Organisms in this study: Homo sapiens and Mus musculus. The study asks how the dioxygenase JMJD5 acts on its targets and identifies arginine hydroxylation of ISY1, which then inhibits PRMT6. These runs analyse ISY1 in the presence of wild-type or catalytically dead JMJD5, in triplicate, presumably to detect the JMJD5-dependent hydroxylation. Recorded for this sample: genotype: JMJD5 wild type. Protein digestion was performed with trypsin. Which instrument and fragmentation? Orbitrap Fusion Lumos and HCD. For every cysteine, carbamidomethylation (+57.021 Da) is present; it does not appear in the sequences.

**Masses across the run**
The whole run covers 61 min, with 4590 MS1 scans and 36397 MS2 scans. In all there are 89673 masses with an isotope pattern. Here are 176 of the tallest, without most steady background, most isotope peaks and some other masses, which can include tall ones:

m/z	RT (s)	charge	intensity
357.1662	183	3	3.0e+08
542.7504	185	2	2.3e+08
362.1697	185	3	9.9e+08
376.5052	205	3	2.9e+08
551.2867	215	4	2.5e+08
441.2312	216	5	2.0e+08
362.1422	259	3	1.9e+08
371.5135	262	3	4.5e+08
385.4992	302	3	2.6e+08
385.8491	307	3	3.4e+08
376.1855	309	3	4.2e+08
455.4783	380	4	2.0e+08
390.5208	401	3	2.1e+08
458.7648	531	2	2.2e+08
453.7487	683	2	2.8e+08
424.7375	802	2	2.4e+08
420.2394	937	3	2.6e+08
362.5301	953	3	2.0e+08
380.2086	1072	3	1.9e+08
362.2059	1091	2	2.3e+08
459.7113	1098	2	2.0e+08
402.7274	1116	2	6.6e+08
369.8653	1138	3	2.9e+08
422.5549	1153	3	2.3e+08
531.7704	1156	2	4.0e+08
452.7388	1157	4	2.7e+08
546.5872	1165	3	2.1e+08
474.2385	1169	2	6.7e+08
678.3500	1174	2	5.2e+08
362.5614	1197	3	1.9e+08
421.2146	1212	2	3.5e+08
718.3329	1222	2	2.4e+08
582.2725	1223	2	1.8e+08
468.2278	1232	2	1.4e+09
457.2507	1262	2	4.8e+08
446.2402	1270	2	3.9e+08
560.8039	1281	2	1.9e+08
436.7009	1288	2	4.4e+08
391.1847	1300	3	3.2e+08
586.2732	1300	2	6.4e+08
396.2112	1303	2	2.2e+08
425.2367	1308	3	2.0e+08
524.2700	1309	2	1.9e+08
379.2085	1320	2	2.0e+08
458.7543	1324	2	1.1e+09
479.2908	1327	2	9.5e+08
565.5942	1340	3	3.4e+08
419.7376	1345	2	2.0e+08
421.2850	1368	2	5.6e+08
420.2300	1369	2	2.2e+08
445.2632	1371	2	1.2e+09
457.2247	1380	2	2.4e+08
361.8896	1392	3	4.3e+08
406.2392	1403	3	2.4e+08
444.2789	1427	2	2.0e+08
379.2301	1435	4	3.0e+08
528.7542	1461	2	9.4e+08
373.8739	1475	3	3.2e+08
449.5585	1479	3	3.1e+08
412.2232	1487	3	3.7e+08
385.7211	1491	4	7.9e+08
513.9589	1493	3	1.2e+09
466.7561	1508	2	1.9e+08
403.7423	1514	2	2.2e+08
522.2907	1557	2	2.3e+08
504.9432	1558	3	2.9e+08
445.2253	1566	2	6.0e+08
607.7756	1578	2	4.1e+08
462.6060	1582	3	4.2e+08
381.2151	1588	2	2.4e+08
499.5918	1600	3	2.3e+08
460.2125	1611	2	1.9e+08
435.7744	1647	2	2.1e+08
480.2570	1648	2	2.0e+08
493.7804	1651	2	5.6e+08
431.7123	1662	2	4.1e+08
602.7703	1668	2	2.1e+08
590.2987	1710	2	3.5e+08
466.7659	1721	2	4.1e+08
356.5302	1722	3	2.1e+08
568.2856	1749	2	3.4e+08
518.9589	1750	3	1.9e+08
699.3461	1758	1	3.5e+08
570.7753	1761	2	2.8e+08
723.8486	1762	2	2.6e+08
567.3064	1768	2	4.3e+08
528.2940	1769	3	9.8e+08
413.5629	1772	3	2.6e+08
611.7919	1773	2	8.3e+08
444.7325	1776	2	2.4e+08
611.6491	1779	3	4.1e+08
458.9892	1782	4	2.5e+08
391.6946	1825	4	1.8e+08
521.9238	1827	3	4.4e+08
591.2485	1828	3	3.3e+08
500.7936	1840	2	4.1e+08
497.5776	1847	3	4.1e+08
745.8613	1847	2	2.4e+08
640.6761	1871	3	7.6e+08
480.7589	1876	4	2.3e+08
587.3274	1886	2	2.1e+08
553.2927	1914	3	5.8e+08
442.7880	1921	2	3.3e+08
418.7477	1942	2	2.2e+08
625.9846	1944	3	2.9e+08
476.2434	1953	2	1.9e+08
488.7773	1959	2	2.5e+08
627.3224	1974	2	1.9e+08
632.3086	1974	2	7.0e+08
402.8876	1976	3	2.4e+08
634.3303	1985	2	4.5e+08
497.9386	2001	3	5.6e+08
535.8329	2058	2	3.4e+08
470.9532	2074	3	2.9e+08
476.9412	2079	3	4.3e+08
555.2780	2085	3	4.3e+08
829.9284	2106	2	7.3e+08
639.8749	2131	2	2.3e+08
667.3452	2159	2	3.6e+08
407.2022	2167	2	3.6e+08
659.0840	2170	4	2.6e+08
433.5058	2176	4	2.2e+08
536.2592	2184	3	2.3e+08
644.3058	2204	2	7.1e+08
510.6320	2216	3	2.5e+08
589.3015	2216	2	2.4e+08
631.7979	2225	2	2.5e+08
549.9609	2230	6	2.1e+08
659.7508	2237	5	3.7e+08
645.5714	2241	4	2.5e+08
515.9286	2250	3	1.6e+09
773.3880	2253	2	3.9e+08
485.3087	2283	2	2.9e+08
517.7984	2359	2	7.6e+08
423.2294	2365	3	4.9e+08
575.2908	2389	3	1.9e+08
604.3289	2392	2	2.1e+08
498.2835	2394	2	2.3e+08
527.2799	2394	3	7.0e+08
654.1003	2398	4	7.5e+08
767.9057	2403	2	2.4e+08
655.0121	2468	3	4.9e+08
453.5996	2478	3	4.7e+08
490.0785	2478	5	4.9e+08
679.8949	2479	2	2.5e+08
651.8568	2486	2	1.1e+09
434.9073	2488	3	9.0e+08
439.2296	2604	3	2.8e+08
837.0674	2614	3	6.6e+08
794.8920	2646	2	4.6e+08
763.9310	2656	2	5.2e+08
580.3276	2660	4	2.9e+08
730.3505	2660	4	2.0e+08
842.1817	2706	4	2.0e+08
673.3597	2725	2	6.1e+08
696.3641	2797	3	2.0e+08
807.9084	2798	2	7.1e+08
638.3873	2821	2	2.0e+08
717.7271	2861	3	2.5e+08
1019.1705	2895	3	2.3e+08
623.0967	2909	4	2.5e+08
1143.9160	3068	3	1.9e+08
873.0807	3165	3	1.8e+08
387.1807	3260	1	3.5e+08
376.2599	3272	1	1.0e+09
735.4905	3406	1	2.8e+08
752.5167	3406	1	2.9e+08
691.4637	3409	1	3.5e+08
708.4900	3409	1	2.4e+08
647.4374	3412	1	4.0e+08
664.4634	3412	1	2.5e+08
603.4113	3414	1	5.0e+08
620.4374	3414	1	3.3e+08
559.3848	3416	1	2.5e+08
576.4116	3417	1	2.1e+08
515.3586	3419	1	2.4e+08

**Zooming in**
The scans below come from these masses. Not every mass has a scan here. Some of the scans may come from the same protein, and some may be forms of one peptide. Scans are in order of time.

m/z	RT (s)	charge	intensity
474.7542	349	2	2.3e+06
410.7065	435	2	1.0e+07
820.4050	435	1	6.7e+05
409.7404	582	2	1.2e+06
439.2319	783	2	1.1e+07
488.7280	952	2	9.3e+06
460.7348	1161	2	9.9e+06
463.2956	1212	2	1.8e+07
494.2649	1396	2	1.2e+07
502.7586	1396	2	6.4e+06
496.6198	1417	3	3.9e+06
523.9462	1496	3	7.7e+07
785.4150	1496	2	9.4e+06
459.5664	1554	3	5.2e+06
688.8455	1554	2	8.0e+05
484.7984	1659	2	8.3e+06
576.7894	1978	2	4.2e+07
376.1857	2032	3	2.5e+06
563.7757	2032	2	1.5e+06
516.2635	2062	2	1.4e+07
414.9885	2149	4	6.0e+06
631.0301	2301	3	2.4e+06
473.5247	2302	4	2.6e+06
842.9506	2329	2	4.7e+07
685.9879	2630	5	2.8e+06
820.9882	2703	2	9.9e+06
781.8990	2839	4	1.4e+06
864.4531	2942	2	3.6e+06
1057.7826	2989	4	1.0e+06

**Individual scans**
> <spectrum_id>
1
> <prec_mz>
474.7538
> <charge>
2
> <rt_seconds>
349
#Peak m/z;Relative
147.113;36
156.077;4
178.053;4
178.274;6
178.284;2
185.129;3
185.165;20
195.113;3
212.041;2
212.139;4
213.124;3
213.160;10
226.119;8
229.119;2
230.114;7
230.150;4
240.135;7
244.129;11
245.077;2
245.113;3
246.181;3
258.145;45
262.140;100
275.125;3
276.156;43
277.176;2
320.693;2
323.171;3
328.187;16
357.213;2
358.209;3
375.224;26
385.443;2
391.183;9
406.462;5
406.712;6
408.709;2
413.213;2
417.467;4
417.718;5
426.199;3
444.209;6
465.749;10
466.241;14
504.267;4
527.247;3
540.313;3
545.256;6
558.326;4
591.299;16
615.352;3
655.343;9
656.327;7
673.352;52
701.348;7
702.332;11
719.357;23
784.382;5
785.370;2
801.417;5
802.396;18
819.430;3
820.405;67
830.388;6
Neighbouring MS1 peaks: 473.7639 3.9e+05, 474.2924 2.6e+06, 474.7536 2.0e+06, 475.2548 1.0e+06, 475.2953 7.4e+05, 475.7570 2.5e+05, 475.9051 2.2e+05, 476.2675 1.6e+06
Fragment annotation: 147.113 -> y1+, 276.156 -> y2+, 391.183 -> y3+, 504.267 -> y4+, 591.299 -> y5+, 719.357 -> y6+, 820.405 -> y7+, 230.150 -> b2+, 358.209 -> b3+, 558.326 -> b5+, 673.352 -> b6+, 802.396 -> b7+, 258.145 -> y2-H2O+, 701.348 -> y6-H2O+, 702.332 -> y6-NH3+, 212.139 -> b2-H2O+, 213.124 -> b2-NH3+, 540.313 -> b5-H2O+, 655.343 -> b6-H2O+, 656.327 -> b6-NH3+, 784.382 -> b7-H2O+, 785.370 -> b7-NH3+, 465.749 -> precursor-H2O++, 466.241 -> precursor-NH3++, 229.119 -> int LD, 230.114 -> int TQ, 245.077 -> int DE, 444.209 -> int QSLD
ID: KTQSLDEK [almost certain, 99%]
Protein: Proline-rich protein 11 (PRR11, Q96HE9)

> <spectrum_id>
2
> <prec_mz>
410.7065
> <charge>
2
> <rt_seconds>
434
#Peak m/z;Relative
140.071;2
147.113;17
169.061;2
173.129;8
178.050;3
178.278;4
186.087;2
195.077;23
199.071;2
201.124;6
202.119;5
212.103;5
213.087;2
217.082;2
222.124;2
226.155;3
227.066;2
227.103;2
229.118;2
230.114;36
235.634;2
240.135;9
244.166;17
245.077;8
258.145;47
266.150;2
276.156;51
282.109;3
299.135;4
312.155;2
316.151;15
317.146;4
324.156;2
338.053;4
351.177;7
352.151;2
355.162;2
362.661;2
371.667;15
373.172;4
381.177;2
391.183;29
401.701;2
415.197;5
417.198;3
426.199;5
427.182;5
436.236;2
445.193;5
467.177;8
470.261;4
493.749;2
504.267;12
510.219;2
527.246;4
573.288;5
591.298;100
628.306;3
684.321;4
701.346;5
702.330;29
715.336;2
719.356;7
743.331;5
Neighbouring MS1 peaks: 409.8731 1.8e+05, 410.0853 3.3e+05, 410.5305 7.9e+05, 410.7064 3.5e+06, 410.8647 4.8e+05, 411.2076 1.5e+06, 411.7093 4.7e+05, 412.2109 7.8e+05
Against scan 1, this peptide measures about 128.09 Da lighter. The peaks in common include scan 1's y1+, y2+, y3+, y4+, y5+ and y6+. Shifted by that mass: scan 1's b3+ to 230.114 (b2+ here).
Fragment annotation: 147.113 -> y1+, 276.156 -> y2+, 391.183 -> y3+, 504.267 -> y4+, 591.298 -> y5+, 719.356 -> y6+, 230.114 -> b2+, 317.146 -> b3+, 258.145 -> y2-H2O+, 373.172 -> y3-H2O+, 573.288 -> y5-H2O+, 701.346 -> y6-H2O+, 702.330 -> y6-NH3+, 351.177 -> y6-H2O++, 212.103 -> b2-H2O+, 213.087 -> b2-NH3+, 299.135 -> b3-H2O+, 527.246 -> b5-H2O+, 202.119 -> a2+, 401.701 -> precursor-H2O++, 173.129 -> int SL-CO, 201.124 -> int SL, 217.082 -> int DE-CO, 227.066 -> int DE-H2O, 229.118 -> int LD, 245.077 -> int DE, 316.151 -> int SLD, 445.193 -> int SLDE
ID: TQSLDEK [almost certain, 99%]
Protein: Proline-rich protein 11 (PRR11, Q96HE9)

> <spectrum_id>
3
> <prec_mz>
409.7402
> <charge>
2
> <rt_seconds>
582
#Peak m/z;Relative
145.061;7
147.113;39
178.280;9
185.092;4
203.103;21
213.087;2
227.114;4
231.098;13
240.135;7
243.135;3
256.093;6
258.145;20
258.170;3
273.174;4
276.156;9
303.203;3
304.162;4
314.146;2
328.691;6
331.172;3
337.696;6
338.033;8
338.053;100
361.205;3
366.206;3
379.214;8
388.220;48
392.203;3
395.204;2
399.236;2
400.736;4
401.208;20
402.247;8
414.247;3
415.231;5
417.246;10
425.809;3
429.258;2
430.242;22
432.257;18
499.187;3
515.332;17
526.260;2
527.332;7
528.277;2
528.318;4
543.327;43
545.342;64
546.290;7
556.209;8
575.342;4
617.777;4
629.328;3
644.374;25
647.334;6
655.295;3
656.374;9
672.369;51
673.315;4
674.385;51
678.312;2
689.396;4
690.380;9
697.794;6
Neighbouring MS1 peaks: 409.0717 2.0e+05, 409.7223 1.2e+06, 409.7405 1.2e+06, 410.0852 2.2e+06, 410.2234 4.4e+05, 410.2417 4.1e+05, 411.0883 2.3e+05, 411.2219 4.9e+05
Fragment annotation: 147.113 -> y1+, 276.156 -> y2+, 575.342 -> y5+, 331.172 -> b3+, 430.242 -> b4+, 543.327 -> b5+, 672.369 -> b6+, 258.145 -> y2-H2O+, 227.114 -> b2-NH3+, 314.146 -> b3-NH3+, 402.247 -> a4+, 515.332 -> a5+, 644.374 -> a6+, 400.736 -> precursor-H2O++
ID: SRSVLEK [highly likely, 95%]
Protein: DNA topoisomerase I, mitochondrial (TOP1MT, Q969P6)

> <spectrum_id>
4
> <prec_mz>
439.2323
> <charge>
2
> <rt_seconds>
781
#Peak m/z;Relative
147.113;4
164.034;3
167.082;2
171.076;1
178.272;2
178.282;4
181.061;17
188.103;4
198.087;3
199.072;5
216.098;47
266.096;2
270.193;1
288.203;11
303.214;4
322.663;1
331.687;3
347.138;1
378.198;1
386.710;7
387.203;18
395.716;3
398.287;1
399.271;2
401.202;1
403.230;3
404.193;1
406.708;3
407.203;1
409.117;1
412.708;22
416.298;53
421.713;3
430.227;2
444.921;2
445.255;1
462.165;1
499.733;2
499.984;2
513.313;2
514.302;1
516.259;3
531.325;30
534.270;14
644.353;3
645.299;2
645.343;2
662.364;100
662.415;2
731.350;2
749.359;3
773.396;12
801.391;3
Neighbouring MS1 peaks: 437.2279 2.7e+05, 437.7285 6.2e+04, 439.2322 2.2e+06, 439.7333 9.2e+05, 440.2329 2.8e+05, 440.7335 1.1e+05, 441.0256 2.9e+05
Fragment annotation: 147.113 -> y1+, 303.214 -> y2+, 416.298 -> y3+, 531.325 -> y4+, 662.364 -> y5+, 331.687 -> y5++, 395.716 -> y6++, 216.098 -> b2+, 347.138 -> b3+, 462.165 -> b4+, 731.350 -> b6+, 398.287 -> y3-H2O+, 399.271 -> y3-NH3+, 513.313 -> y4-H2O+, 514.302 -> y4-NH3+, 644.353 -> y5-H2O+, 645.343 -> y5-NH3+, 773.396 -> y6-NH3+, 386.710 -> y6-H2O++, 387.203 -> y6-NH3++, 198.087 -> b2-H2O+, 199.072 -> b2-NH3+, 188.103 -> a2+, 430.227 -> precursor-H2O++, 270.193 -> int LR, 516.259 -> int MDLR
ID: SQMDLRK [almost certain, 99%]
Protein: Proline-rich protein 11 (PRR11, Q96HE9)

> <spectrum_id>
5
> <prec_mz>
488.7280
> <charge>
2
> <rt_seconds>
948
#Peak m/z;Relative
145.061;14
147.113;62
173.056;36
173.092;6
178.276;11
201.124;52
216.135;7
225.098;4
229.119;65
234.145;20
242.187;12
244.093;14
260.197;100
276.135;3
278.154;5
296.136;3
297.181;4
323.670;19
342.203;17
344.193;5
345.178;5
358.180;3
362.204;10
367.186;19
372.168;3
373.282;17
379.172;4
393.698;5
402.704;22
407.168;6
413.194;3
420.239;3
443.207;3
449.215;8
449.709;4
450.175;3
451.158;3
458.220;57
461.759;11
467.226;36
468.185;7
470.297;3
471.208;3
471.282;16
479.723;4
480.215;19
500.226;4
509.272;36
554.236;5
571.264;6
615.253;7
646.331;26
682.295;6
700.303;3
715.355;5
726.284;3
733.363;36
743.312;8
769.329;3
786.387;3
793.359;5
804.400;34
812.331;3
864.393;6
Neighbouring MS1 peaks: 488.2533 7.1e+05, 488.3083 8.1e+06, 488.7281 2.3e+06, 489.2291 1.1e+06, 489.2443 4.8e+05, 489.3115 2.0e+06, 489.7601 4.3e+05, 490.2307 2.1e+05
Fragment annotation: 147.113 -> y1+, 234.145 -> y2+, 362.204 -> y3+, 509.272 -> y4+, 646.331 -> y5+, 323.670 -> y5++, 733.363 -> y6+, 367.186 -> y6++, 804.400 -> y7+, 402.704 -> y7++, 173.056 -> b1+, 244.093 -> b2+, 468.185 -> b4+, 615.253 -> b5+, 743.312 -> b6+, 216.135 -> y2-H2O+, 344.193 -> y3-H2O+, 345.178 -> y3-NH3+, 715.355 -> y6-H2O+, 358.180 -> y6-H2O++, 786.387 -> y7-H2O+, 393.698 -> y7-H2O++, 450.175 -> b4-H2O+, 726.284 -> b6-NH3+, 812.331 -> b7-H2O+, 145.061 -> a1+, 479.723 -> precursor-H2O++, 480.215 -> precursor-NH3++, 225.098 -> int SH, 276.135 -> int FQ, 296.136 -> int ASH, 372.168 -> int SHF, 413.194 -> int HFQ, 443.207 -> int ASHF, 500.226 -> int SHFQ
ID: [Carbamyl]-EASHFQSK [highly likely, 85%]
Protein: Proline-rich protein 11 (PRR11, Q96HE9)

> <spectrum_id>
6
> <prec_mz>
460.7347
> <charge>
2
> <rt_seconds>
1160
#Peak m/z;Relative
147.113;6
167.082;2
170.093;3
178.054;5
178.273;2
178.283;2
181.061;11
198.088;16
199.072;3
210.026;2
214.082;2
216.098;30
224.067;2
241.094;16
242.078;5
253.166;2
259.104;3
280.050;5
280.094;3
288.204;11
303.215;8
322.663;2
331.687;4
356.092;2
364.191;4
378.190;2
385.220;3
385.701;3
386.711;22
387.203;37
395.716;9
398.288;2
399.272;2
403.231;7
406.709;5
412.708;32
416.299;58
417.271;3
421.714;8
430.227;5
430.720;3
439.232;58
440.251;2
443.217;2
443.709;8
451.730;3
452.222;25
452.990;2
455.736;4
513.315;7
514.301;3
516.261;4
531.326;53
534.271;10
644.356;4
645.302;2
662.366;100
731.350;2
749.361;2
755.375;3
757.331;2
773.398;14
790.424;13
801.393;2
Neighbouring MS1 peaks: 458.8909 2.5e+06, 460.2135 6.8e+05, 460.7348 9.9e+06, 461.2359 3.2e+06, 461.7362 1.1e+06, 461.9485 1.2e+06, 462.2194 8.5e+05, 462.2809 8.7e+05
Against scan 4, the neutral mass is about 43.00 Da heavier. Recurring here: scan 4's y1+, y2+, y3+, y4+, y5+, y5++ and y6++. Shifted by that mass: scan 4's b2+ to 259.104.
Fragment annotation: 147.113 -> y1+, 303.215 -> y2+, 416.299 -> y3+, 531.326 -> y4+, 662.366 -> y5+, 331.687 -> y5++, 790.424 -> y6+, 395.716 -> y6++, 259.104 -> b2+, 398.288 -> y3-H2O+, 399.272 -> y3-NH3+, 513.315 -> y4-H2O+, 514.301 -> y4-NH3+, 644.356 -> y5-H2O+, 773.398 -> y6-NH3+, 386.711 -> y6-H2O++, 387.203 -> y6-NH3++, 241.094 -> b2-H2O+, 242.078 -> b2-NH3+, 757.331 -> b6-NH3+, 451.730 -> precursor-H2O++, 452.222 -> precursor-NH3++, 385.220 -> int DLR, 516.261 -> int MDLR
ID: [Carbamyl]-SQMDLRK [highly likely, 90%]
Protein: Proline-rich protein 11 (PRR11, Q96HE9)

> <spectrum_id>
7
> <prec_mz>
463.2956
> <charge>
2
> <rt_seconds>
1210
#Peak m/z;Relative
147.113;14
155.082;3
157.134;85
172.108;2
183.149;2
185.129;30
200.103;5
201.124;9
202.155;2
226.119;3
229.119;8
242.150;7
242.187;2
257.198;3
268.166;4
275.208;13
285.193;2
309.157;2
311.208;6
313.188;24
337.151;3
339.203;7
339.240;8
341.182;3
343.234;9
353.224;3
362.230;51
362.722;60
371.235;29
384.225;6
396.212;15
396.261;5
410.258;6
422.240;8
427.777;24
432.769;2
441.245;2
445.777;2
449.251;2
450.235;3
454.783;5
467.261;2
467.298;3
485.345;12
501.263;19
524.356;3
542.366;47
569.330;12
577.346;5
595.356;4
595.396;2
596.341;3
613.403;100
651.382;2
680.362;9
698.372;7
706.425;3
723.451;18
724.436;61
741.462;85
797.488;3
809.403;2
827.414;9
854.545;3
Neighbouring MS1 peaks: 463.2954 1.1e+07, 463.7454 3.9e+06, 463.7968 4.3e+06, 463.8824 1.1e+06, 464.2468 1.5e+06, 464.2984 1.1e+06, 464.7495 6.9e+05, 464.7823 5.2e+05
Fragment annotation: 147.113 -> y1+, 275.208 -> y2+, 485.345 -> y4+, 542.366 -> y5+, 613.403 -> y6+, 741.462 -> y7+, 371.235 -> y7++, 854.545 -> y8+, 427.777 -> y8++, 185.129 -> b2+, 313.188 -> b3+, 384.225 -> b4+, 441.245 -> b5+, 651.382 -> b7+, 257.198 -> y2-H2O+, 724.436 -> y7-NH3+, 362.722 -> y7-NH3++, 157.134 -> a2+, 285.193 -> a3+, 454.783 -> precursor-NH3++, 155.082 -> int GP, 172.108 -> int QA-CO, 200.103 -> int QA, 226.119 -> int AGP, 242.150 -> int LQ, 242.187 -> int LK, 268.166 -> int GPL, 339.203 -> int AGPL, 339.240 -> int PLK, 396.261 -> int GPLK
ID: ALQAGPLKK [almost certain, 99%]
Protein: Proline-rich protein 11 (PRR11, Q96HE9)
Probable second peptide in the scan: VEEPEPVK, 2+, precursor 463.75. Ions: 229.119 -> b2+, 343.234 -> y3+, 569.330 -> y5+, 698.372 -> y6+, 827.414 -> y7+

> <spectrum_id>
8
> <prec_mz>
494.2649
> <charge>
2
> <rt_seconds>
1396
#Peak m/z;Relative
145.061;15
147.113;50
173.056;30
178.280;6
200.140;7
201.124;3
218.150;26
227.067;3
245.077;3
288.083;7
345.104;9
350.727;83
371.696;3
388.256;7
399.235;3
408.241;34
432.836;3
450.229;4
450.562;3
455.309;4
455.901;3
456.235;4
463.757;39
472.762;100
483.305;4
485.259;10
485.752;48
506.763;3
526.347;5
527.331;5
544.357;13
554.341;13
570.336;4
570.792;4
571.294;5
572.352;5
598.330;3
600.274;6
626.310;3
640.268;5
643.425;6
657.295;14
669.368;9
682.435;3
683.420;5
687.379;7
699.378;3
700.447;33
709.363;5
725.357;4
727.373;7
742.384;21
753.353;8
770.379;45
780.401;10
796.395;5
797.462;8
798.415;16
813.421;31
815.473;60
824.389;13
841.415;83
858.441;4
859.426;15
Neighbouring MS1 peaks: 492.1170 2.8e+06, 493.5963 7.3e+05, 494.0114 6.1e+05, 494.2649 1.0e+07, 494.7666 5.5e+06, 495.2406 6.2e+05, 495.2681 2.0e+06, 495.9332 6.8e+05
Fragment annotation: 147.113 -> y1+, 218.150 -> y2+, 388.256 -> y4+, 544.357 -> y5+, 643.425 -> y6+, 700.447 -> y7+, 350.727 -> y7++, 815.473 -> y8+, 408.241 -> y8++, 173.056 -> b1+, 288.083 -> b2+, 345.104 -> b3+, 600.274 -> b5+, 657.295 -> b6+, 770.379 -> b7+, 841.415 -> b8+, 200.140 -> y2-H2O+, 201.124 -> y2-NH3+, 527.331 -> y5-NH3+, 683.420 -> y7-NH3+, 797.462 -> y8-H2O+, 399.235 -> y8-H2O++, 640.268 -> b6-NH3+, 753.353 -> b7-NH3+, 824.389 -> b8-NH3+, 145.061 -> a1+, 742.384 -> a7+, 813.421 -> a8+, 485.259 -> precursor-H2O++, 485.752 -> precursor-NH3++
ID: [Carbamyl]-EDGVRGLAK [highly likely, 90%]
Protein: Solute carrier family 25 member 3 (SLC25A3, Q00325)

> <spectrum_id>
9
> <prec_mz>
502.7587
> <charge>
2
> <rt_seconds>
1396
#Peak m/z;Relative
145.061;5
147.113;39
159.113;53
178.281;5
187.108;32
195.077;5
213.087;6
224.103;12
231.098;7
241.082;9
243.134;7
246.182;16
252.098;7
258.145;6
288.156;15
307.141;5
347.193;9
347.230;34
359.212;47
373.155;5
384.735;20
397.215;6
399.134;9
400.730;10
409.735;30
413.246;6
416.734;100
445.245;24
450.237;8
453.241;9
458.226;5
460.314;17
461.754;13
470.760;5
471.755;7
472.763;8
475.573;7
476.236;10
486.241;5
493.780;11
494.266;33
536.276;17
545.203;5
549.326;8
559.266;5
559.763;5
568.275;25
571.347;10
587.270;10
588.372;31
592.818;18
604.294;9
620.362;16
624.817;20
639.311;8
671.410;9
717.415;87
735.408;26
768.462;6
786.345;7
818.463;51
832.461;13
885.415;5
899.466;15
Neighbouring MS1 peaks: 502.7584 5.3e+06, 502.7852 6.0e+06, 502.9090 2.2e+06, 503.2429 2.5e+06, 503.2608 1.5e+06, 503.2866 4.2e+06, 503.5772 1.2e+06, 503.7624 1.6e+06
Fragment annotation: 147.113 -> y1+, 246.182 -> y2+, 347.230 -> y3+, 460.314 -> y4+, 588.372 -> y5+, 735.408 -> y6+, 832.461 -> y7+, 416.734 -> y7++, 445.245 -> y8++, 545.203 -> b5+, 571.347 -> y5-NH3+, 671.410 -> y6-CH4SO+, 768.462 -> y7-CH4SO+, 384.735 -> y7-CH4SO++, 413.246 -> y8-CH4SO++, 252.098 -> b3-H2O+, 399.134 -> b4-H2O+, 145.061 -> a2+, 470.760 -> precursor-CH4SO++, 373.155 -> int PM[Oxidation]Q, 486.241 -> int PM[Oxidation]QI
ID: DGPM[Oxidation]QITVK [almost certain, 99%]
Protein: Proline-rich protein 11 (PRR11, Q96HE9)

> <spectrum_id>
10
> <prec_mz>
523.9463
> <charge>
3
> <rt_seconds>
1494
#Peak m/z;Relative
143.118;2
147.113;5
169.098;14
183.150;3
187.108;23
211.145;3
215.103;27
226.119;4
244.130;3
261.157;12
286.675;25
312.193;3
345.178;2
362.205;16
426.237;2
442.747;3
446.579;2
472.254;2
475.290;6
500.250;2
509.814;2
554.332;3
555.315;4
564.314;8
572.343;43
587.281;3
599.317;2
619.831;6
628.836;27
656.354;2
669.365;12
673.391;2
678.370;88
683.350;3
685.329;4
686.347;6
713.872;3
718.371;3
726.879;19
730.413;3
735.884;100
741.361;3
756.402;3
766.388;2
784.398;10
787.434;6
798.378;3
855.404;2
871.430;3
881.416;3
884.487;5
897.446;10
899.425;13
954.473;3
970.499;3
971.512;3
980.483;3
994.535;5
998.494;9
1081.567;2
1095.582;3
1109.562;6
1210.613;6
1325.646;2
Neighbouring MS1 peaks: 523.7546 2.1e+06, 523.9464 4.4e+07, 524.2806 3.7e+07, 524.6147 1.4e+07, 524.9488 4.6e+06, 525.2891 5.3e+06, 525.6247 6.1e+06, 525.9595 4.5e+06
Fragment annotation: 147.113 -> y1+, 261.157 -> y2+, 362.205 -> y3+, 475.290 -> y4+, 572.343 -> y5+, 286.675 -> y5++, 673.391 -> y6+, 730.413 -> y7+, 787.434 -> y8+, 884.487 -> y9+, 442.747 -> y9++, 971.512 -> y10+, 564.314 -> y11++, 628.836 -> y12++, 678.370 -> y13++, 735.884 -> y14++, 215.103 -> b2+, 599.317 -> b5+, 686.347 -> b6+, 897.446 -> b9+, 998.494 -> b10+, 244.130 -> y2-NH3+, 345.178 -> y3-NH3+, 554.332 -> y5-H2O+, 555.315 -> y5-NH3+, 619.831 -> y12-H2O++, 669.365 -> y13-H2O++, 726.879 -> y14-H2O++, 980.483 -> b10-H2O+, 187.108 -> a2+, 970.499 -> a10+, 183.150 -> int PL-CO, 211.145 -> int PL, 312.193 -> int TPL, 426.237 -> int PLTN, 472.254 -> int VERS, 500.250 -> int DVER
ID: VDVERSPGGTPLTNK [almost certain, 99%]
Protein: Proline-rich protein 11 (PRR11, Q96HE9)

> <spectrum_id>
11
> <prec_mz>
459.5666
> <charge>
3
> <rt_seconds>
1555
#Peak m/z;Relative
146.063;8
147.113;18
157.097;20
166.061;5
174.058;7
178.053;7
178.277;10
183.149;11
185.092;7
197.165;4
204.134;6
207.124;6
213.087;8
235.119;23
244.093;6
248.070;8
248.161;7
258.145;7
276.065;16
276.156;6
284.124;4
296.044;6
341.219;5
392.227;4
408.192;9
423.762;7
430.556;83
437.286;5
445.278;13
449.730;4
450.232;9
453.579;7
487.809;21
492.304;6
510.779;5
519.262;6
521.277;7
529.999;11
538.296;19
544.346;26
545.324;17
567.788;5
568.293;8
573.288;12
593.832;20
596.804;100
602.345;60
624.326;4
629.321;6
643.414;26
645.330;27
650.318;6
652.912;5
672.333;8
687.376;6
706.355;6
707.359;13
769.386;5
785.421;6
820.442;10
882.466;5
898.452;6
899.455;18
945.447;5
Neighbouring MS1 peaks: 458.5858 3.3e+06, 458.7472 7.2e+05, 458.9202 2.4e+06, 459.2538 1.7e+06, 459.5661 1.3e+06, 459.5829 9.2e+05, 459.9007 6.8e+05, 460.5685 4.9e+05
Fragment annotation: 147.113 -> y1+, 248.161 -> y2+, 408.192 -> y3+, 521.277 -> y4+, 650.318 -> y5+, 510.779 -> y8++, 568.293 -> y9++, 596.804 -> y10++, 645.330 -> y11++, 430.556 -> y11+++, 185.092 -> b2+, 157.097 -> a2+
ID: SPGDRLTEICTK [almost certain, 99%]
Protein: Mediator of RNA polymerase II transcription subunit 16 (MED16, Q9Y2X0)

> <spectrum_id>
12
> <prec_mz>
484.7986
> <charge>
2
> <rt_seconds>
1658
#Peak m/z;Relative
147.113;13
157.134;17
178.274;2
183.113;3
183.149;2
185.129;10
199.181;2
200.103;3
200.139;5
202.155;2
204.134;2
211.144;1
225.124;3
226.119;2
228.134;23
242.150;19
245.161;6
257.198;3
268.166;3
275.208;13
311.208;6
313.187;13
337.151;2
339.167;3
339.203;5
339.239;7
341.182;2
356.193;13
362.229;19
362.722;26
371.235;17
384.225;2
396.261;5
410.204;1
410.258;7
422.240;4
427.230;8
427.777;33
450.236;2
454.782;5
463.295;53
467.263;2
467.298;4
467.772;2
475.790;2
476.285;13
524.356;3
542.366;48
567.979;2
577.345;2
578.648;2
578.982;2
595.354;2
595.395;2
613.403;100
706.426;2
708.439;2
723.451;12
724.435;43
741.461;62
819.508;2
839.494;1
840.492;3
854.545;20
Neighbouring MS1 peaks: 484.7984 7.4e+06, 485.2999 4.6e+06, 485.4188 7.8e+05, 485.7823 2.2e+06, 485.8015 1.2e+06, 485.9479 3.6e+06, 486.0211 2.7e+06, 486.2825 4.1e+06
Compared with scan 7, the neutral mass is about 43.01 Da heavier. The peaks in common include scan 7's y1+, y2+, y5+, y6+, y7+, y7++, y8+ and y8++. Shifted by that mass: that scan's b2+ to 228.134, b3+ to 356.193, b4+ to 427.230.
Fragment annotation: 147.113 -> y1+, 275.208 -> y2+, 542.366 -> y5+, 613.403 -> y6+, 741.461 -> y7+, 371.235 -> y7++, 854.545 -> y8+, 427.777 -> y8++, 228.134 -> b2+, 356.193 -> b3+, 427.230 -> b4+, 257.198 -> y2-H2O+, 724.435 -> y7-NH3+, 362.722 -> y7-NH3++, 339.167 -> b3-NH3+, 410.204 -> b4-NH3+, 200.139 -> a2+, 475.790 -> precursor-H2O++, 476.285 -> precursor-NH3++, 183.149 -> int PL-CO, 200.103 -> int QA, 211.144 -> int PL, 226.119 -> int AGP, 242.150 -> int LQ, 268.166 -> int GPL, 313.187 -> int LQA, 339.203 -> int AGPL, 339.239 -> int PLK, 396.261 -> int GPLK
ID: [Carbamyl]-ALQAGPLKK [highly likely, 85%]
Protein: Proline-rich protein 11 (PRR11, Q96HE9)

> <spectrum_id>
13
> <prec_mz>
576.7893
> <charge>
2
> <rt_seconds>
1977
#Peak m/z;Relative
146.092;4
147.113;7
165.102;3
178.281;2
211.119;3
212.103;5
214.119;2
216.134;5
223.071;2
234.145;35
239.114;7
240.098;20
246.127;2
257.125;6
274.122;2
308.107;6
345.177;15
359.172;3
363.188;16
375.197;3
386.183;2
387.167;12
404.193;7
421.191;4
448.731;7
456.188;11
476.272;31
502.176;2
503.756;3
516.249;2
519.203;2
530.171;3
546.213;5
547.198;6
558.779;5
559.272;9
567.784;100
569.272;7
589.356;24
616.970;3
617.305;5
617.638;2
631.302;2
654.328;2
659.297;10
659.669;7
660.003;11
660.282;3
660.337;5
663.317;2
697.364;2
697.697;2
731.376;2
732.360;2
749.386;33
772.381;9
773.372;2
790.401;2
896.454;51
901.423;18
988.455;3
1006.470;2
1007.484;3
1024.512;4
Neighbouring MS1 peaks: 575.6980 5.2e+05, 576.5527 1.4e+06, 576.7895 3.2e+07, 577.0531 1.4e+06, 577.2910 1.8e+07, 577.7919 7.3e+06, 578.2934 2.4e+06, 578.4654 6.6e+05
Fragment annotation: 147.113 -> y1+, 234.145 -> y2+, 363.188 -> y3+, 476.272 -> y4+, 589.356 -> y5+, 749.386 -> y6+, 375.197 -> y6++, 896.454 -> y7+, 448.731 -> y7++, 1024.512 -> y8+, 257.125 -> b2+, 404.193 -> b3+, 1006.470 -> b8+, 216.134 -> y2-H2O+, 345.177 -> y3-H2O+, 731.376 -> y6-H2O+, 732.360 -> y6-NH3+, 1007.484 -> y8-NH3+, 503.756 -> y8-H2O++, 239.114 -> b2-H2O+, 240.098 -> b2-NH3+, 386.183 -> b3-H2O+, 387.167 -> b3-NH3+, 546.213 -> b4-H2O+, 547.198 -> b4-NH3+, 659.297 -> b5-H2O+, 660.282 -> b5-NH3+, 772.381 -> b6-H2O+, 773.372 -> b6-NH3+, 901.423 -> b7-H2O+, 988.455 -> b8-H2O+, 567.784 -> precursor-H2O++, 246.127 -> int CI-CO, 274.122 -> int CI, 308.107 -> int FC, 421.191 -> int FCI, 516.249 -> int CILE
ID: QQFCILESK [almost certain, 99%]
Protein: Proline-rich protein 11 (PRR11, Q96HE9)

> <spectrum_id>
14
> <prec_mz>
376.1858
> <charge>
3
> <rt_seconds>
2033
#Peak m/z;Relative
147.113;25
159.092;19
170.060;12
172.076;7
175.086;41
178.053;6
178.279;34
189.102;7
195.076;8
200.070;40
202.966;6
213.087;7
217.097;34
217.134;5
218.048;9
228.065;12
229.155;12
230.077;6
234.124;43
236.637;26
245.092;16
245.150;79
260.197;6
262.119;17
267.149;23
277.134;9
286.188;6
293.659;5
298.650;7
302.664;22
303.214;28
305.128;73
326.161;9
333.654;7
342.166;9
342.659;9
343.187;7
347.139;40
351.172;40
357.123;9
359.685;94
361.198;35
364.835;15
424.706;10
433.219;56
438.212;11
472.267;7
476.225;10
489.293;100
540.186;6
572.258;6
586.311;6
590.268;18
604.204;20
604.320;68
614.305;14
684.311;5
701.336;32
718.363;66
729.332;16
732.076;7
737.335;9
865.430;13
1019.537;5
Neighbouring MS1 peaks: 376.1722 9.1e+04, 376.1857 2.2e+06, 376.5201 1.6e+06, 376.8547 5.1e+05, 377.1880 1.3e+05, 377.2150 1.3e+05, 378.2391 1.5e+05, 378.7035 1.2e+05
Fragment annotation: 147.113 -> y1+, 303.214 -> y2+, 489.293 -> y3+, 245.150 -> y3++, 604.320 -> y4+, 302.664 -> y4++, 718.363 -> y5+, 359.685 -> y5++, 865.430 -> y6+, 433.219 -> y6++, 262.119 -> b2+, 286.188 -> y2-NH3+, 472.267 -> y3-NH3+, 236.637 -> y3-NH3++, 586.311 -> y4-H2O+, 293.659 -> y4-H2O++, 701.336 -> y5-NH3+, 351.172 -> y5-NH3++, 424.706 -> y6-NH3++, 245.092 -> b2-NH3+, 234.124 -> a2+, 230.077 -> int ND, 343.187 -> int WR, 572.258 -> int NDWR, 159.092 -> imm W
ID: NFFNDWRK [almost certain, 99%]
Protein: DNA topoisomerase I, mitochondrial (TOP1MT, Q969P6)

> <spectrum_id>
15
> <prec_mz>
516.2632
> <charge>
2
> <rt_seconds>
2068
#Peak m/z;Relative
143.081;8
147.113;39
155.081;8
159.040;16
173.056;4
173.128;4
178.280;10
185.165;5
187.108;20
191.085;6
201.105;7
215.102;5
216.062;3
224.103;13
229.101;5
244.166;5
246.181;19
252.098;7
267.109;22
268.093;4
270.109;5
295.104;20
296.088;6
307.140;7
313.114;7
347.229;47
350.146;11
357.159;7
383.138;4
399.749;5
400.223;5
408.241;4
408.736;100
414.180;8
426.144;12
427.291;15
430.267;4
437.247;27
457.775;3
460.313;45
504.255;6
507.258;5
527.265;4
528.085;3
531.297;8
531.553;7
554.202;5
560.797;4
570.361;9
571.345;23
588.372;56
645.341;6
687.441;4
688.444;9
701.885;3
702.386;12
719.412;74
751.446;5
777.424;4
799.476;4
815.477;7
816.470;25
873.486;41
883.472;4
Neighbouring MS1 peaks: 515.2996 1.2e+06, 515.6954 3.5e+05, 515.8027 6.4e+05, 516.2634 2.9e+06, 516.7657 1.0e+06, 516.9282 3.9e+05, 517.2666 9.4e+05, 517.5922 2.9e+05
Against scan 9, the neutral mass is about 27.01 Da heavier. Shared peaks include scan 9's y1+, y2+, y3+, y4+ and y5+.
Fragment annotation: 147.113 -> y1+, 246.181 -> y2+, 347.229 -> y3+, 460.313 -> y4+, 588.372 -> y5+, 719.412 -> y6+, 816.470 -> y7+, 408.736 -> y7++, 873.486 -> y8+, 437.247 -> y8++, 159.040 -> b1+, 216.062 -> b2+, 313.114 -> b3+, 570.361 -> y5-H2O+, 571.345 -> y5-NH3+, 702.386 -> y6-NH3+, 400.223 -> y7-NH3++, 295.104 -> b3-H2O+, 426.144 -> b4-H2O+, 554.202 -> b5-H2O+, 507.258 -> precursor-H2O++, 155.081 -> int GP, 201.105 -> int PM-CO, 229.101 -> int PM, 357.159 -> int PMQ, 414.180 -> int GPMQ
ID: [Carbamyl]-DGPMQITVK [highly likely, 85%]
Protein: Proline-rich protein 11 (PRR11, Q96HE9)

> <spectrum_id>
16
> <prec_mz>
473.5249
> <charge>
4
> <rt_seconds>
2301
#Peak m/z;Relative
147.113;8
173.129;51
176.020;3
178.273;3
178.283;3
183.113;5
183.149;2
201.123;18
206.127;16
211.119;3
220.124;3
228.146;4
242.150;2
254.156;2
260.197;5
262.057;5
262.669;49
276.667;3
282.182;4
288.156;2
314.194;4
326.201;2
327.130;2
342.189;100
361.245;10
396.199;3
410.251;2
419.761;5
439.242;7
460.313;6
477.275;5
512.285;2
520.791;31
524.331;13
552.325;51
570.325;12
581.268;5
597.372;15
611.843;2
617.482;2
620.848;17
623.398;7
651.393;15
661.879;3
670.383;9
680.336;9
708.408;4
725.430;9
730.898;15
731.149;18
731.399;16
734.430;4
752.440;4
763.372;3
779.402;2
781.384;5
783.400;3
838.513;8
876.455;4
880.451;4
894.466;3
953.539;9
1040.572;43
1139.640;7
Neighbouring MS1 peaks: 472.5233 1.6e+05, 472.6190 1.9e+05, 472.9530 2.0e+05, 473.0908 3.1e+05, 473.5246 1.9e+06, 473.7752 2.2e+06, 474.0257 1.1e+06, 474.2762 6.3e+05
Fragment annotation: 147.113 -> y1+, 260.197 -> y2+, 361.245 -> y3+, 460.313 -> y4+, 597.372 -> y5+, 725.430 -> y6+, 838.513 -> y7+, 419.761 -> y7++, 953.539 -> y8+, 477.275 -> y8++, 1040.572 -> y9+, 520.791 -> y9++, 1139.640 -> y10+, 570.325 -> y10++, 620.848 -> y11++, 670.383 -> y12++, 228.146 -> b2+, 342.189 -> b3+, 439.242 -> b4+, 220.124 -> b4++, 552.325 -> b5+, 276.667 -> b5++, 651.393 -> b6+, 326.201 -> b6++, 752.440 -> b7+, 708.408 -> y6-NH3+, 611.843 -> y11-H2O++, 211.119 -> b2-NH3+, 734.430 -> b7-H2O+, 314.194 -> a3+, 524.331 -> a5+, 623.398 -> a6+, 173.129 -> int VT-CO, 183.113 -> int VT-H2O, 201.123 -> int VT, 242.150 -> int LQ, 288.156 -> int TVS
ID: ARNPLVTVSDLQHVTLK [almost certain, 99%]
Protein: Proline-rich protein 11 (PRR11, Q96HE9)

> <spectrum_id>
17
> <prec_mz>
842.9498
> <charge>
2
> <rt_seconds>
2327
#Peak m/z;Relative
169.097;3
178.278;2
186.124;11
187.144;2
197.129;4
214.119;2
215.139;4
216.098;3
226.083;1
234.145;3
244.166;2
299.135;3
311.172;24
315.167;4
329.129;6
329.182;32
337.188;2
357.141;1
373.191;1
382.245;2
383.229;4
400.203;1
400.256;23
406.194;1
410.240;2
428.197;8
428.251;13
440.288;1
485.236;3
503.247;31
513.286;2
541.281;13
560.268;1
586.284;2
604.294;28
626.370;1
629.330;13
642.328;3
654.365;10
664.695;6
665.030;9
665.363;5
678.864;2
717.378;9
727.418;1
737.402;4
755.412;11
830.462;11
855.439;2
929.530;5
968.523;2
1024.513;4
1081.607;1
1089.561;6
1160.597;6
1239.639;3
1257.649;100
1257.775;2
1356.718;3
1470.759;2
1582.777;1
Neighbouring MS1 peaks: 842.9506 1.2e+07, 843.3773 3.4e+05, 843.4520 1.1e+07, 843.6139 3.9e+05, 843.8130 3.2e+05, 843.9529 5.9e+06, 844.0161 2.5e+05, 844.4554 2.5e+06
Fragment annotation: 234.145 -> y2+, 406.194 -> y4+, 503.247 -> y5+, 604.294 -> y6+, 717.378 -> y7+, 830.462 -> y8+, 929.530 -> y9+, 1089.561 -> y10+, 1160.597 -> y11+, 1257.649 -> y12+, 629.330 -> y12++, 1356.718 -> y13+, 678.864 -> y13++, 1470.759 -> y14+, 215.139 -> b2+, 329.182 -> b3+, 428.251 -> b4+, 855.439 -> b8+, 968.523 -> b9+, 1081.607 -> b10+, 485.236 -> y5-H2O+, 586.284 -> y6-H2O+, 1239.639 -> y12-H2O+, 197.129 -> b2-H2O+, 311.172 -> b3-H2O+, 410.240 -> b4-H2O+, 187.144 -> a2+, 400.256 -> a4+, 169.097 -> int PA, 186.124 -> int NV-CO, 214.119 -> int NV, 216.098 -> int TN, 315.167 -> int TNV, 329.129 -> int PAC, 357.141 -> int PGDS, 373.191 -> int CVL, 428.197 -> int VPAC, 541.281 -> int PACVL, 654.365 -> int PACVLI
ID: LTNVPACVLITPGDSK [almost certain, 99%]
Protein: Proline-rich protein 11 (PRR11, Q96HE9)

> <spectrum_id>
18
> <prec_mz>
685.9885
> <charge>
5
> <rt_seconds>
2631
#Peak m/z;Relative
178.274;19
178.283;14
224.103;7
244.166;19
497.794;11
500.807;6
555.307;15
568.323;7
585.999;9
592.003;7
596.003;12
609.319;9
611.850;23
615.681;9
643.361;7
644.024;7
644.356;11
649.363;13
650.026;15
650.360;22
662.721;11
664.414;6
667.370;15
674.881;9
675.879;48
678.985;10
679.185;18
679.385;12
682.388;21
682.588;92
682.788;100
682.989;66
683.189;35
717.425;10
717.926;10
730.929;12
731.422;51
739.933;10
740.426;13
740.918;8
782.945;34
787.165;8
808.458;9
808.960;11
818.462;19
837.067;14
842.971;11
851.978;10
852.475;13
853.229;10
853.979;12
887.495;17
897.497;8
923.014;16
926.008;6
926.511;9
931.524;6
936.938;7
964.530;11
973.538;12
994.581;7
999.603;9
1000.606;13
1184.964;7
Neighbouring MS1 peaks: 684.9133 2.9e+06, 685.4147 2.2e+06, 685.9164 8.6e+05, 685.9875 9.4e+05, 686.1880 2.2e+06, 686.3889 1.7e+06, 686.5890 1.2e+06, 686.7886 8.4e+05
Fragment annotation: 244.166 -> y2+, 994.581 -> y10+, 497.794 -> y10++, 555.307 -> y11++, 611.850 -> y12++, 675.879 -> y13++, 782.945 -> y15++, 818.462 -> y16++, 853.979 -> y17++, 897.497 -> y18++, 926.008 -> y19++, 650.026 -> y20+++, 739.933 -> b13++, 931.524 -> b18++, 667.370 -> y13-NH3++, 674.881 -> b12-NH3++, 730.929 -> b13-H2O++, 731.422 -> b13-NH3++, 808.458 -> b15-NH3++, 851.978 -> b16-NH3++, 887.495 -> b17-NH3++, 923.014 -> b18-NH3++, 973.538 -> b19-NH3++, 682.388 -> precursor-H2O^5, 682.588 -> precursor-NH3^5, 650.360 -> y20+++ iso1, 682.788 -> precursor-NH3^5 iso1, 682.989 -> precursor-NH3^5 iso2, 683.189 -> precursor-NH3^5 iso3, 808.960 -> b15-NH3++ iso1, 852.475 -> b16-NH3++ iso1, 926.511 -> y19++ iso1
ID: QPLRLQFGRAPTLPGSAATLQLDGLARAPGQPK [highly likely, 90%]
Protein: Mediator of RNA polymerase II transcription subunit 16 (MED16, Q9Y2X0)

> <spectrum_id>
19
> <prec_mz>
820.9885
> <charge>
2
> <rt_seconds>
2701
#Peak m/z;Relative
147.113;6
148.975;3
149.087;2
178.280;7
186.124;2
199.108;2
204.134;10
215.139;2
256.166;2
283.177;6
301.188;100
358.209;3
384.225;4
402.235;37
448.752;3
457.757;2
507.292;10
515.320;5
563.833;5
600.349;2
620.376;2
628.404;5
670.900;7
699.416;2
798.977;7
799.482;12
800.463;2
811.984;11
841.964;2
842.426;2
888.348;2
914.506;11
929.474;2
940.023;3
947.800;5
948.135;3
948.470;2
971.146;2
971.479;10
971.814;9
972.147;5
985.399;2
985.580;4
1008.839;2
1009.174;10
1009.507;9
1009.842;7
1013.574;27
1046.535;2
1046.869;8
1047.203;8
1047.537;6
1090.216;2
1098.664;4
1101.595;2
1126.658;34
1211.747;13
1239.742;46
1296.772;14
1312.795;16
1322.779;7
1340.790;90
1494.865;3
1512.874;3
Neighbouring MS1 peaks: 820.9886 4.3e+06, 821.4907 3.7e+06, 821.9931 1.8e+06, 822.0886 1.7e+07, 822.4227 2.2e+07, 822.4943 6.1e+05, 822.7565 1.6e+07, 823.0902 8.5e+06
Fragment annotation: 147.113 -> y1+, 204.134 -> y2+, 301.188 -> y3+, 402.235 -> y4+, 515.320 -> y5+, 628.404 -> y6+, 256.166 -> b2+, 600.349 -> b5+, 699.416 -> b6+, 800.463 -> b7+, 914.506 -> b8+, 457.757 -> b8++, 1013.574 -> b9+, 507.292 -> b9++, 1126.658 -> b10+, 563.833 -> b10++, 1239.742 -> b11+, 620.376 -> b11++, 1340.790 -> b12+, 670.900 -> b12++, 1494.865 -> b14+, 186.124 -> y2-H2O+, 283.177 -> y3-H2O+, 384.225 -> y4-H2O+, 448.752 -> b8-H2O++, 1322.779 -> b12-H2O+, 985.580 -> a9+, 1098.664 -> a10+, 1211.747 -> a11+, 1312.795 -> a12+, 811.984 -> precursor-H2O++, 199.108 -> int TP, 215.139 -> int IT
ID: [Carbamyl]-VLSTRVTNVLITPGK [highly likely, 85%]
Protein: Proline-rich protein 11 (PRR11, Q96HE9)

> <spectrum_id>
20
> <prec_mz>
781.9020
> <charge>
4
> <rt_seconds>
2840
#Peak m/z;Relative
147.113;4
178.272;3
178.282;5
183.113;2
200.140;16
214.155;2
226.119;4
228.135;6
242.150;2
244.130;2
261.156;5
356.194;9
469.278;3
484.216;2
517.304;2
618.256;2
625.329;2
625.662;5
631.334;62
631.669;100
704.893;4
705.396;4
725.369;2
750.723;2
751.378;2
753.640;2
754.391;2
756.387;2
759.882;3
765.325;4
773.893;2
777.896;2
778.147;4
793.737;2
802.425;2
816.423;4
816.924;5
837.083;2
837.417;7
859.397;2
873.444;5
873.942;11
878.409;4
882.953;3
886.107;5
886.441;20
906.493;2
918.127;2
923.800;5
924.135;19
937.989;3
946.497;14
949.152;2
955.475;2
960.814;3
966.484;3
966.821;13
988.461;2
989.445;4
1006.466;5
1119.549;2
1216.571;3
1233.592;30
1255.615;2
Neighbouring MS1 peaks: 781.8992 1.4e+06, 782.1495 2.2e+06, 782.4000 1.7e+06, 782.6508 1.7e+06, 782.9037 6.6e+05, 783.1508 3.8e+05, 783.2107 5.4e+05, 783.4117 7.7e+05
Fragment annotation: 147.113 -> y1+, 261.156 -> y2+, 517.304 -> y9++, 704.893 -> y12++, 946.497 -> y16++, 631.334 -> y16+++, 837.083 -> y21+++, 886.107 -> y22+++, 923.800 -> y23+++, 966.484 -> y24+++, 228.135 -> b2+, 356.194 -> b3+, 469.278 -> b4+, 1233.592 -> b10+, 955.475 -> b24+++, 244.130 -> y2-NH3+, 937.989 -> y16-NH3++, 859.397 -> b7-NH3+, 1216.571 -> b10-NH3+, 200.140 -> a2+, 484.216 -> int DPRD, 631.669 -> y16+++ iso1, 705.396 -> y12++ iso1
ID: NLQLFMENKDPRDDLFDRLTTTSLNK [highly likely, 90%]
Protein: DNA topoisomerase I, mitochondrial (TOP1MT, Q969P6)

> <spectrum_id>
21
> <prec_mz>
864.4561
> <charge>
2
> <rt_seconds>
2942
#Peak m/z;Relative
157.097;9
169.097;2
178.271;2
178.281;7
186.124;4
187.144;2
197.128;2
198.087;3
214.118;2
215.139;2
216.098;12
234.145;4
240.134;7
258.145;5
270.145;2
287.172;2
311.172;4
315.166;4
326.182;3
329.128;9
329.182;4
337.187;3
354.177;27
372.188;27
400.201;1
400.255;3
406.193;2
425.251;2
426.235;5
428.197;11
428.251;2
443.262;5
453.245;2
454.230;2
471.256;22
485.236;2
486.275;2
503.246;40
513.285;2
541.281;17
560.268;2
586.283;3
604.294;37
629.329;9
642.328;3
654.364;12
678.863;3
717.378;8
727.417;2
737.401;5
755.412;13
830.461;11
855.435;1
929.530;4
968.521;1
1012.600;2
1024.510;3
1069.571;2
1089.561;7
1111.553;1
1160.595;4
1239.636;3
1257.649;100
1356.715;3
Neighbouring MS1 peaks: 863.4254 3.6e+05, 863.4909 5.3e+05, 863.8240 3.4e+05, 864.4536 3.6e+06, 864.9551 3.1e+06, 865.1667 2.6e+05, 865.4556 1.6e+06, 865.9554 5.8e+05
Against scan 17, the neutral mass is about 43.01 Da heavier. Shared peaks include scan 17's y8+, y9+, y10+, y11+, y12+, y12++, y13+ and y13++. Moved by the same mass: scan 17's b2+ to 258.145, b3+ to 372.188, b4+ to 471.256.
Fragment annotation: 234.145 -> y2+, 406.193 -> y4+, 503.246 -> y5+, 604.294 -> y6+, 717.378 -> y7+, 830.461 -> y8+, 929.530 -> y9+, 1089.561 -> y10+, 1160.595 -> y11+, 1257.649 -> y12+, 629.329 -> y12++, 1356.715 -> y13+, 678.863 -> y13++, 157.097 -> b1+, 258.145 -> b2+, 372.188 -> b3+, 471.256 -> b4+, 485.236 -> y5-H2O+, 586.283 -> y6-H2O+, 1239.636 -> y12-H2O+, 240.134 -> b2-H2O+, 354.177 -> b3-H2O+, 453.245 -> b4-H2O+, 454.230 -> b4-NH3+, 443.262 -> a4+, 169.097 -> int PA, 186.124 -> int NV-CO, 187.144 -> int IT-CO, 197.128 -> int VP, 198.087 -> int TN-H2O, 214.118 -> int NV, 215.139 -> int IT, 216.098 -> int TN, 311.172 -> int NVP, 315.166 -> int TNV, 329.128 -> int PAC, 428.197 -> int VPAC, 486.275 -> int CVLI, 541.281 -> int PACVL, 654.364 -> int PACVLI
ID: [Carbamyl]-LTNVPACVLITPGDSK [more likely than not, 80%]
Protein: Proline-rich protein 11 (PRR11, Q96HE9), if the peptide is right

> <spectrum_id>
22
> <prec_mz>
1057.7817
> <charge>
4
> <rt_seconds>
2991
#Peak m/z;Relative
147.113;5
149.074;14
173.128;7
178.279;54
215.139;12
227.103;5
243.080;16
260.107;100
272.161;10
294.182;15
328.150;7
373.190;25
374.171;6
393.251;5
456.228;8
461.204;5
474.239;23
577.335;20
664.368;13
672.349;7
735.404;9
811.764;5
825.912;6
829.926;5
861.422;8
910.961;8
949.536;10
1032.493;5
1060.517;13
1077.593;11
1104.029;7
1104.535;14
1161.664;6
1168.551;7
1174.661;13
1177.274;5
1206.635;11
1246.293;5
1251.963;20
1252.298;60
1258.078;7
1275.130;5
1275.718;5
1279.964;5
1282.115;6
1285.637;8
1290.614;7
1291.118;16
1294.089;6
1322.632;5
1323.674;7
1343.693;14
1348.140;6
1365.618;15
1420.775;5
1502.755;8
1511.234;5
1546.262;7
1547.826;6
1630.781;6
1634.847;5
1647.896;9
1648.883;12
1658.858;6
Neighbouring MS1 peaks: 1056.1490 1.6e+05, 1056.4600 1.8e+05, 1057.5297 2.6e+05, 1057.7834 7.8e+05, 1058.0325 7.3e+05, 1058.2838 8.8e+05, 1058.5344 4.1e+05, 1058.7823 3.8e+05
Fragment annotation: 147.113 -> y1+, 294.182 -> y2+, 393.251 -> y3+, 577.335 -> y5+, 664.368 -> y6+, 735.404 -> y7+, 949.536 -> y9+, 1077.593 -> y10+, 1206.635 -> y11+, 1343.693 -> y12+, 672.349 -> y12++, 910.961 -> y16++, 1060.517 -> y19++, 1104.029 -> y20++, 1168.551 -> y21++, 1290.614 -> y23++, 1251.963 -> y34+++, 260.107 -> b2+, 373.190 -> b3+, 474.239 -> b4+, 1420.775 -> b13+, 1647.896 -> b15+, 1285.637 -> b23++, 1511.234 -> b27++, 1282.115 -> y23-NH3++, 243.080 -> b2-NH3+, 456.228 -> b4-H2O+, 1630.781 -> b29-H2O++, 215.139 -> int IT, 227.103 -> int PE, 272.161 -> int LAS, 328.150 -> int TPE, 374.171 -> int PFE, 461.204 -> int PFES, 1104.535 -> y20++ iso1, 1252.298 -> y34+++ iso1, 1291.118 -> y23++ iso1
ID: MQITPETPGRIPVLNPFESPSDYSNLHEQTLASPSVFK isolated at M+1 [highly likely, 95%] or MQITPETPGRIPVLN[Deamidated]PFESPSDYSNLHEQTLASPSVFK [less likely, 5%]
Protein: Protein aurora borealis (BORA, Q6PGQ7)

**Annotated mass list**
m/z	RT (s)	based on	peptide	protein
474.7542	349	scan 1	KTQSLDEK	PRR11
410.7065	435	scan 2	TQSLDEK	PRR11
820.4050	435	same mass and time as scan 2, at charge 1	TQSLDEK	PRR11
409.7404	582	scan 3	SRSVLEK	TOP1MT
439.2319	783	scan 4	SQMDLRK	PRR11
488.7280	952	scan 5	[Carbamyl]-EASHFQSK	PRR11
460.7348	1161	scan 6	[Carbamyl]-SQMDLRK	PRR11
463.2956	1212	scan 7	ALQAGPLKK	PRR11
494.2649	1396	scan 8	[Carbamyl]-EDGVRGLAK	SLC25A3
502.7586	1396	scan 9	DGPM[Oxidation]QITVK	PRR11
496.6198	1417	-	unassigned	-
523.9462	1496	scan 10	VDVERSPGGTPLTNK	PRR11
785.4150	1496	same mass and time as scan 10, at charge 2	VDVERSPGGTPLTNK	PRR11
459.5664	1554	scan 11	SPGDRLTEICTK	MED16
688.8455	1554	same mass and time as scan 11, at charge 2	SPGDRLTEICTK	MED16
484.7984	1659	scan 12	[Carbamyl]-ALQAGPLKK	PRR11
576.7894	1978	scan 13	QQFCILESK	PRR11
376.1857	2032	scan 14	NFFNDWRK	TOP1MT
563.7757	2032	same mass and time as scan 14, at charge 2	NFFNDWRK	TOP1MT
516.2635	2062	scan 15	[Carbamyl]-DGPMQITVK	PRR11
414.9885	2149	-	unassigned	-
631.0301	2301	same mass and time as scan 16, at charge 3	ARNPLVTVSDLQHVTLK	PRR11
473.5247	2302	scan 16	ARNPLVTVSDLQHVTLK	PRR11
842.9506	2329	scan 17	LTNVPACVLITPGDSK	PRR11
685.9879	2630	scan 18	QPLRLQFGRAPTLPGSAATLQLDGLARAPGQPK	MED16
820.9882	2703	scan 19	[Carbamyl]-VLSTRVTNVLITPGK	PRR11
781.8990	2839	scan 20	NLQLFMENKDPRDDLFDRLTTTSLNK	TOP1MT
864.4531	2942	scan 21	[Carbamyl]-LTNVPACVLITPGDSK (uncertain)	PRR11, if the peptide is right
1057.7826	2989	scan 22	MQITPETPGRIPVLNPFESPSDYSNLHEQTLASPSVFK isolated at M+1	BORA

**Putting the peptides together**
- Scans 1, 2, 4, 5, 6, 7, 9, 10, 12, 13, 15, 16, 17 and 19: 11 peptides of Proline-rich protein 11 (PRR11, Q96HE9). These scans cover residues 23-30, 117-125, 155-170, 213-230, 239-246, 255-271, 276-297 and 302-316 of its 360 residues. Scan 21 may belong here too.
- Scans 3, 14 and 20: 3 peptides of DNA topoisomerase I, mitochondrial (TOP1MT, Q969P6). These scans cover residues 113-120, 386-411 and 516-522 of its 601 residues.
- Scans 11 and 18: 2 peptides of Mediator of RNA polymerase II transcription subunit 16 (MED16, Q9Y2X0). These scans cover residues 575-586 and 746-778 of its 877 residues.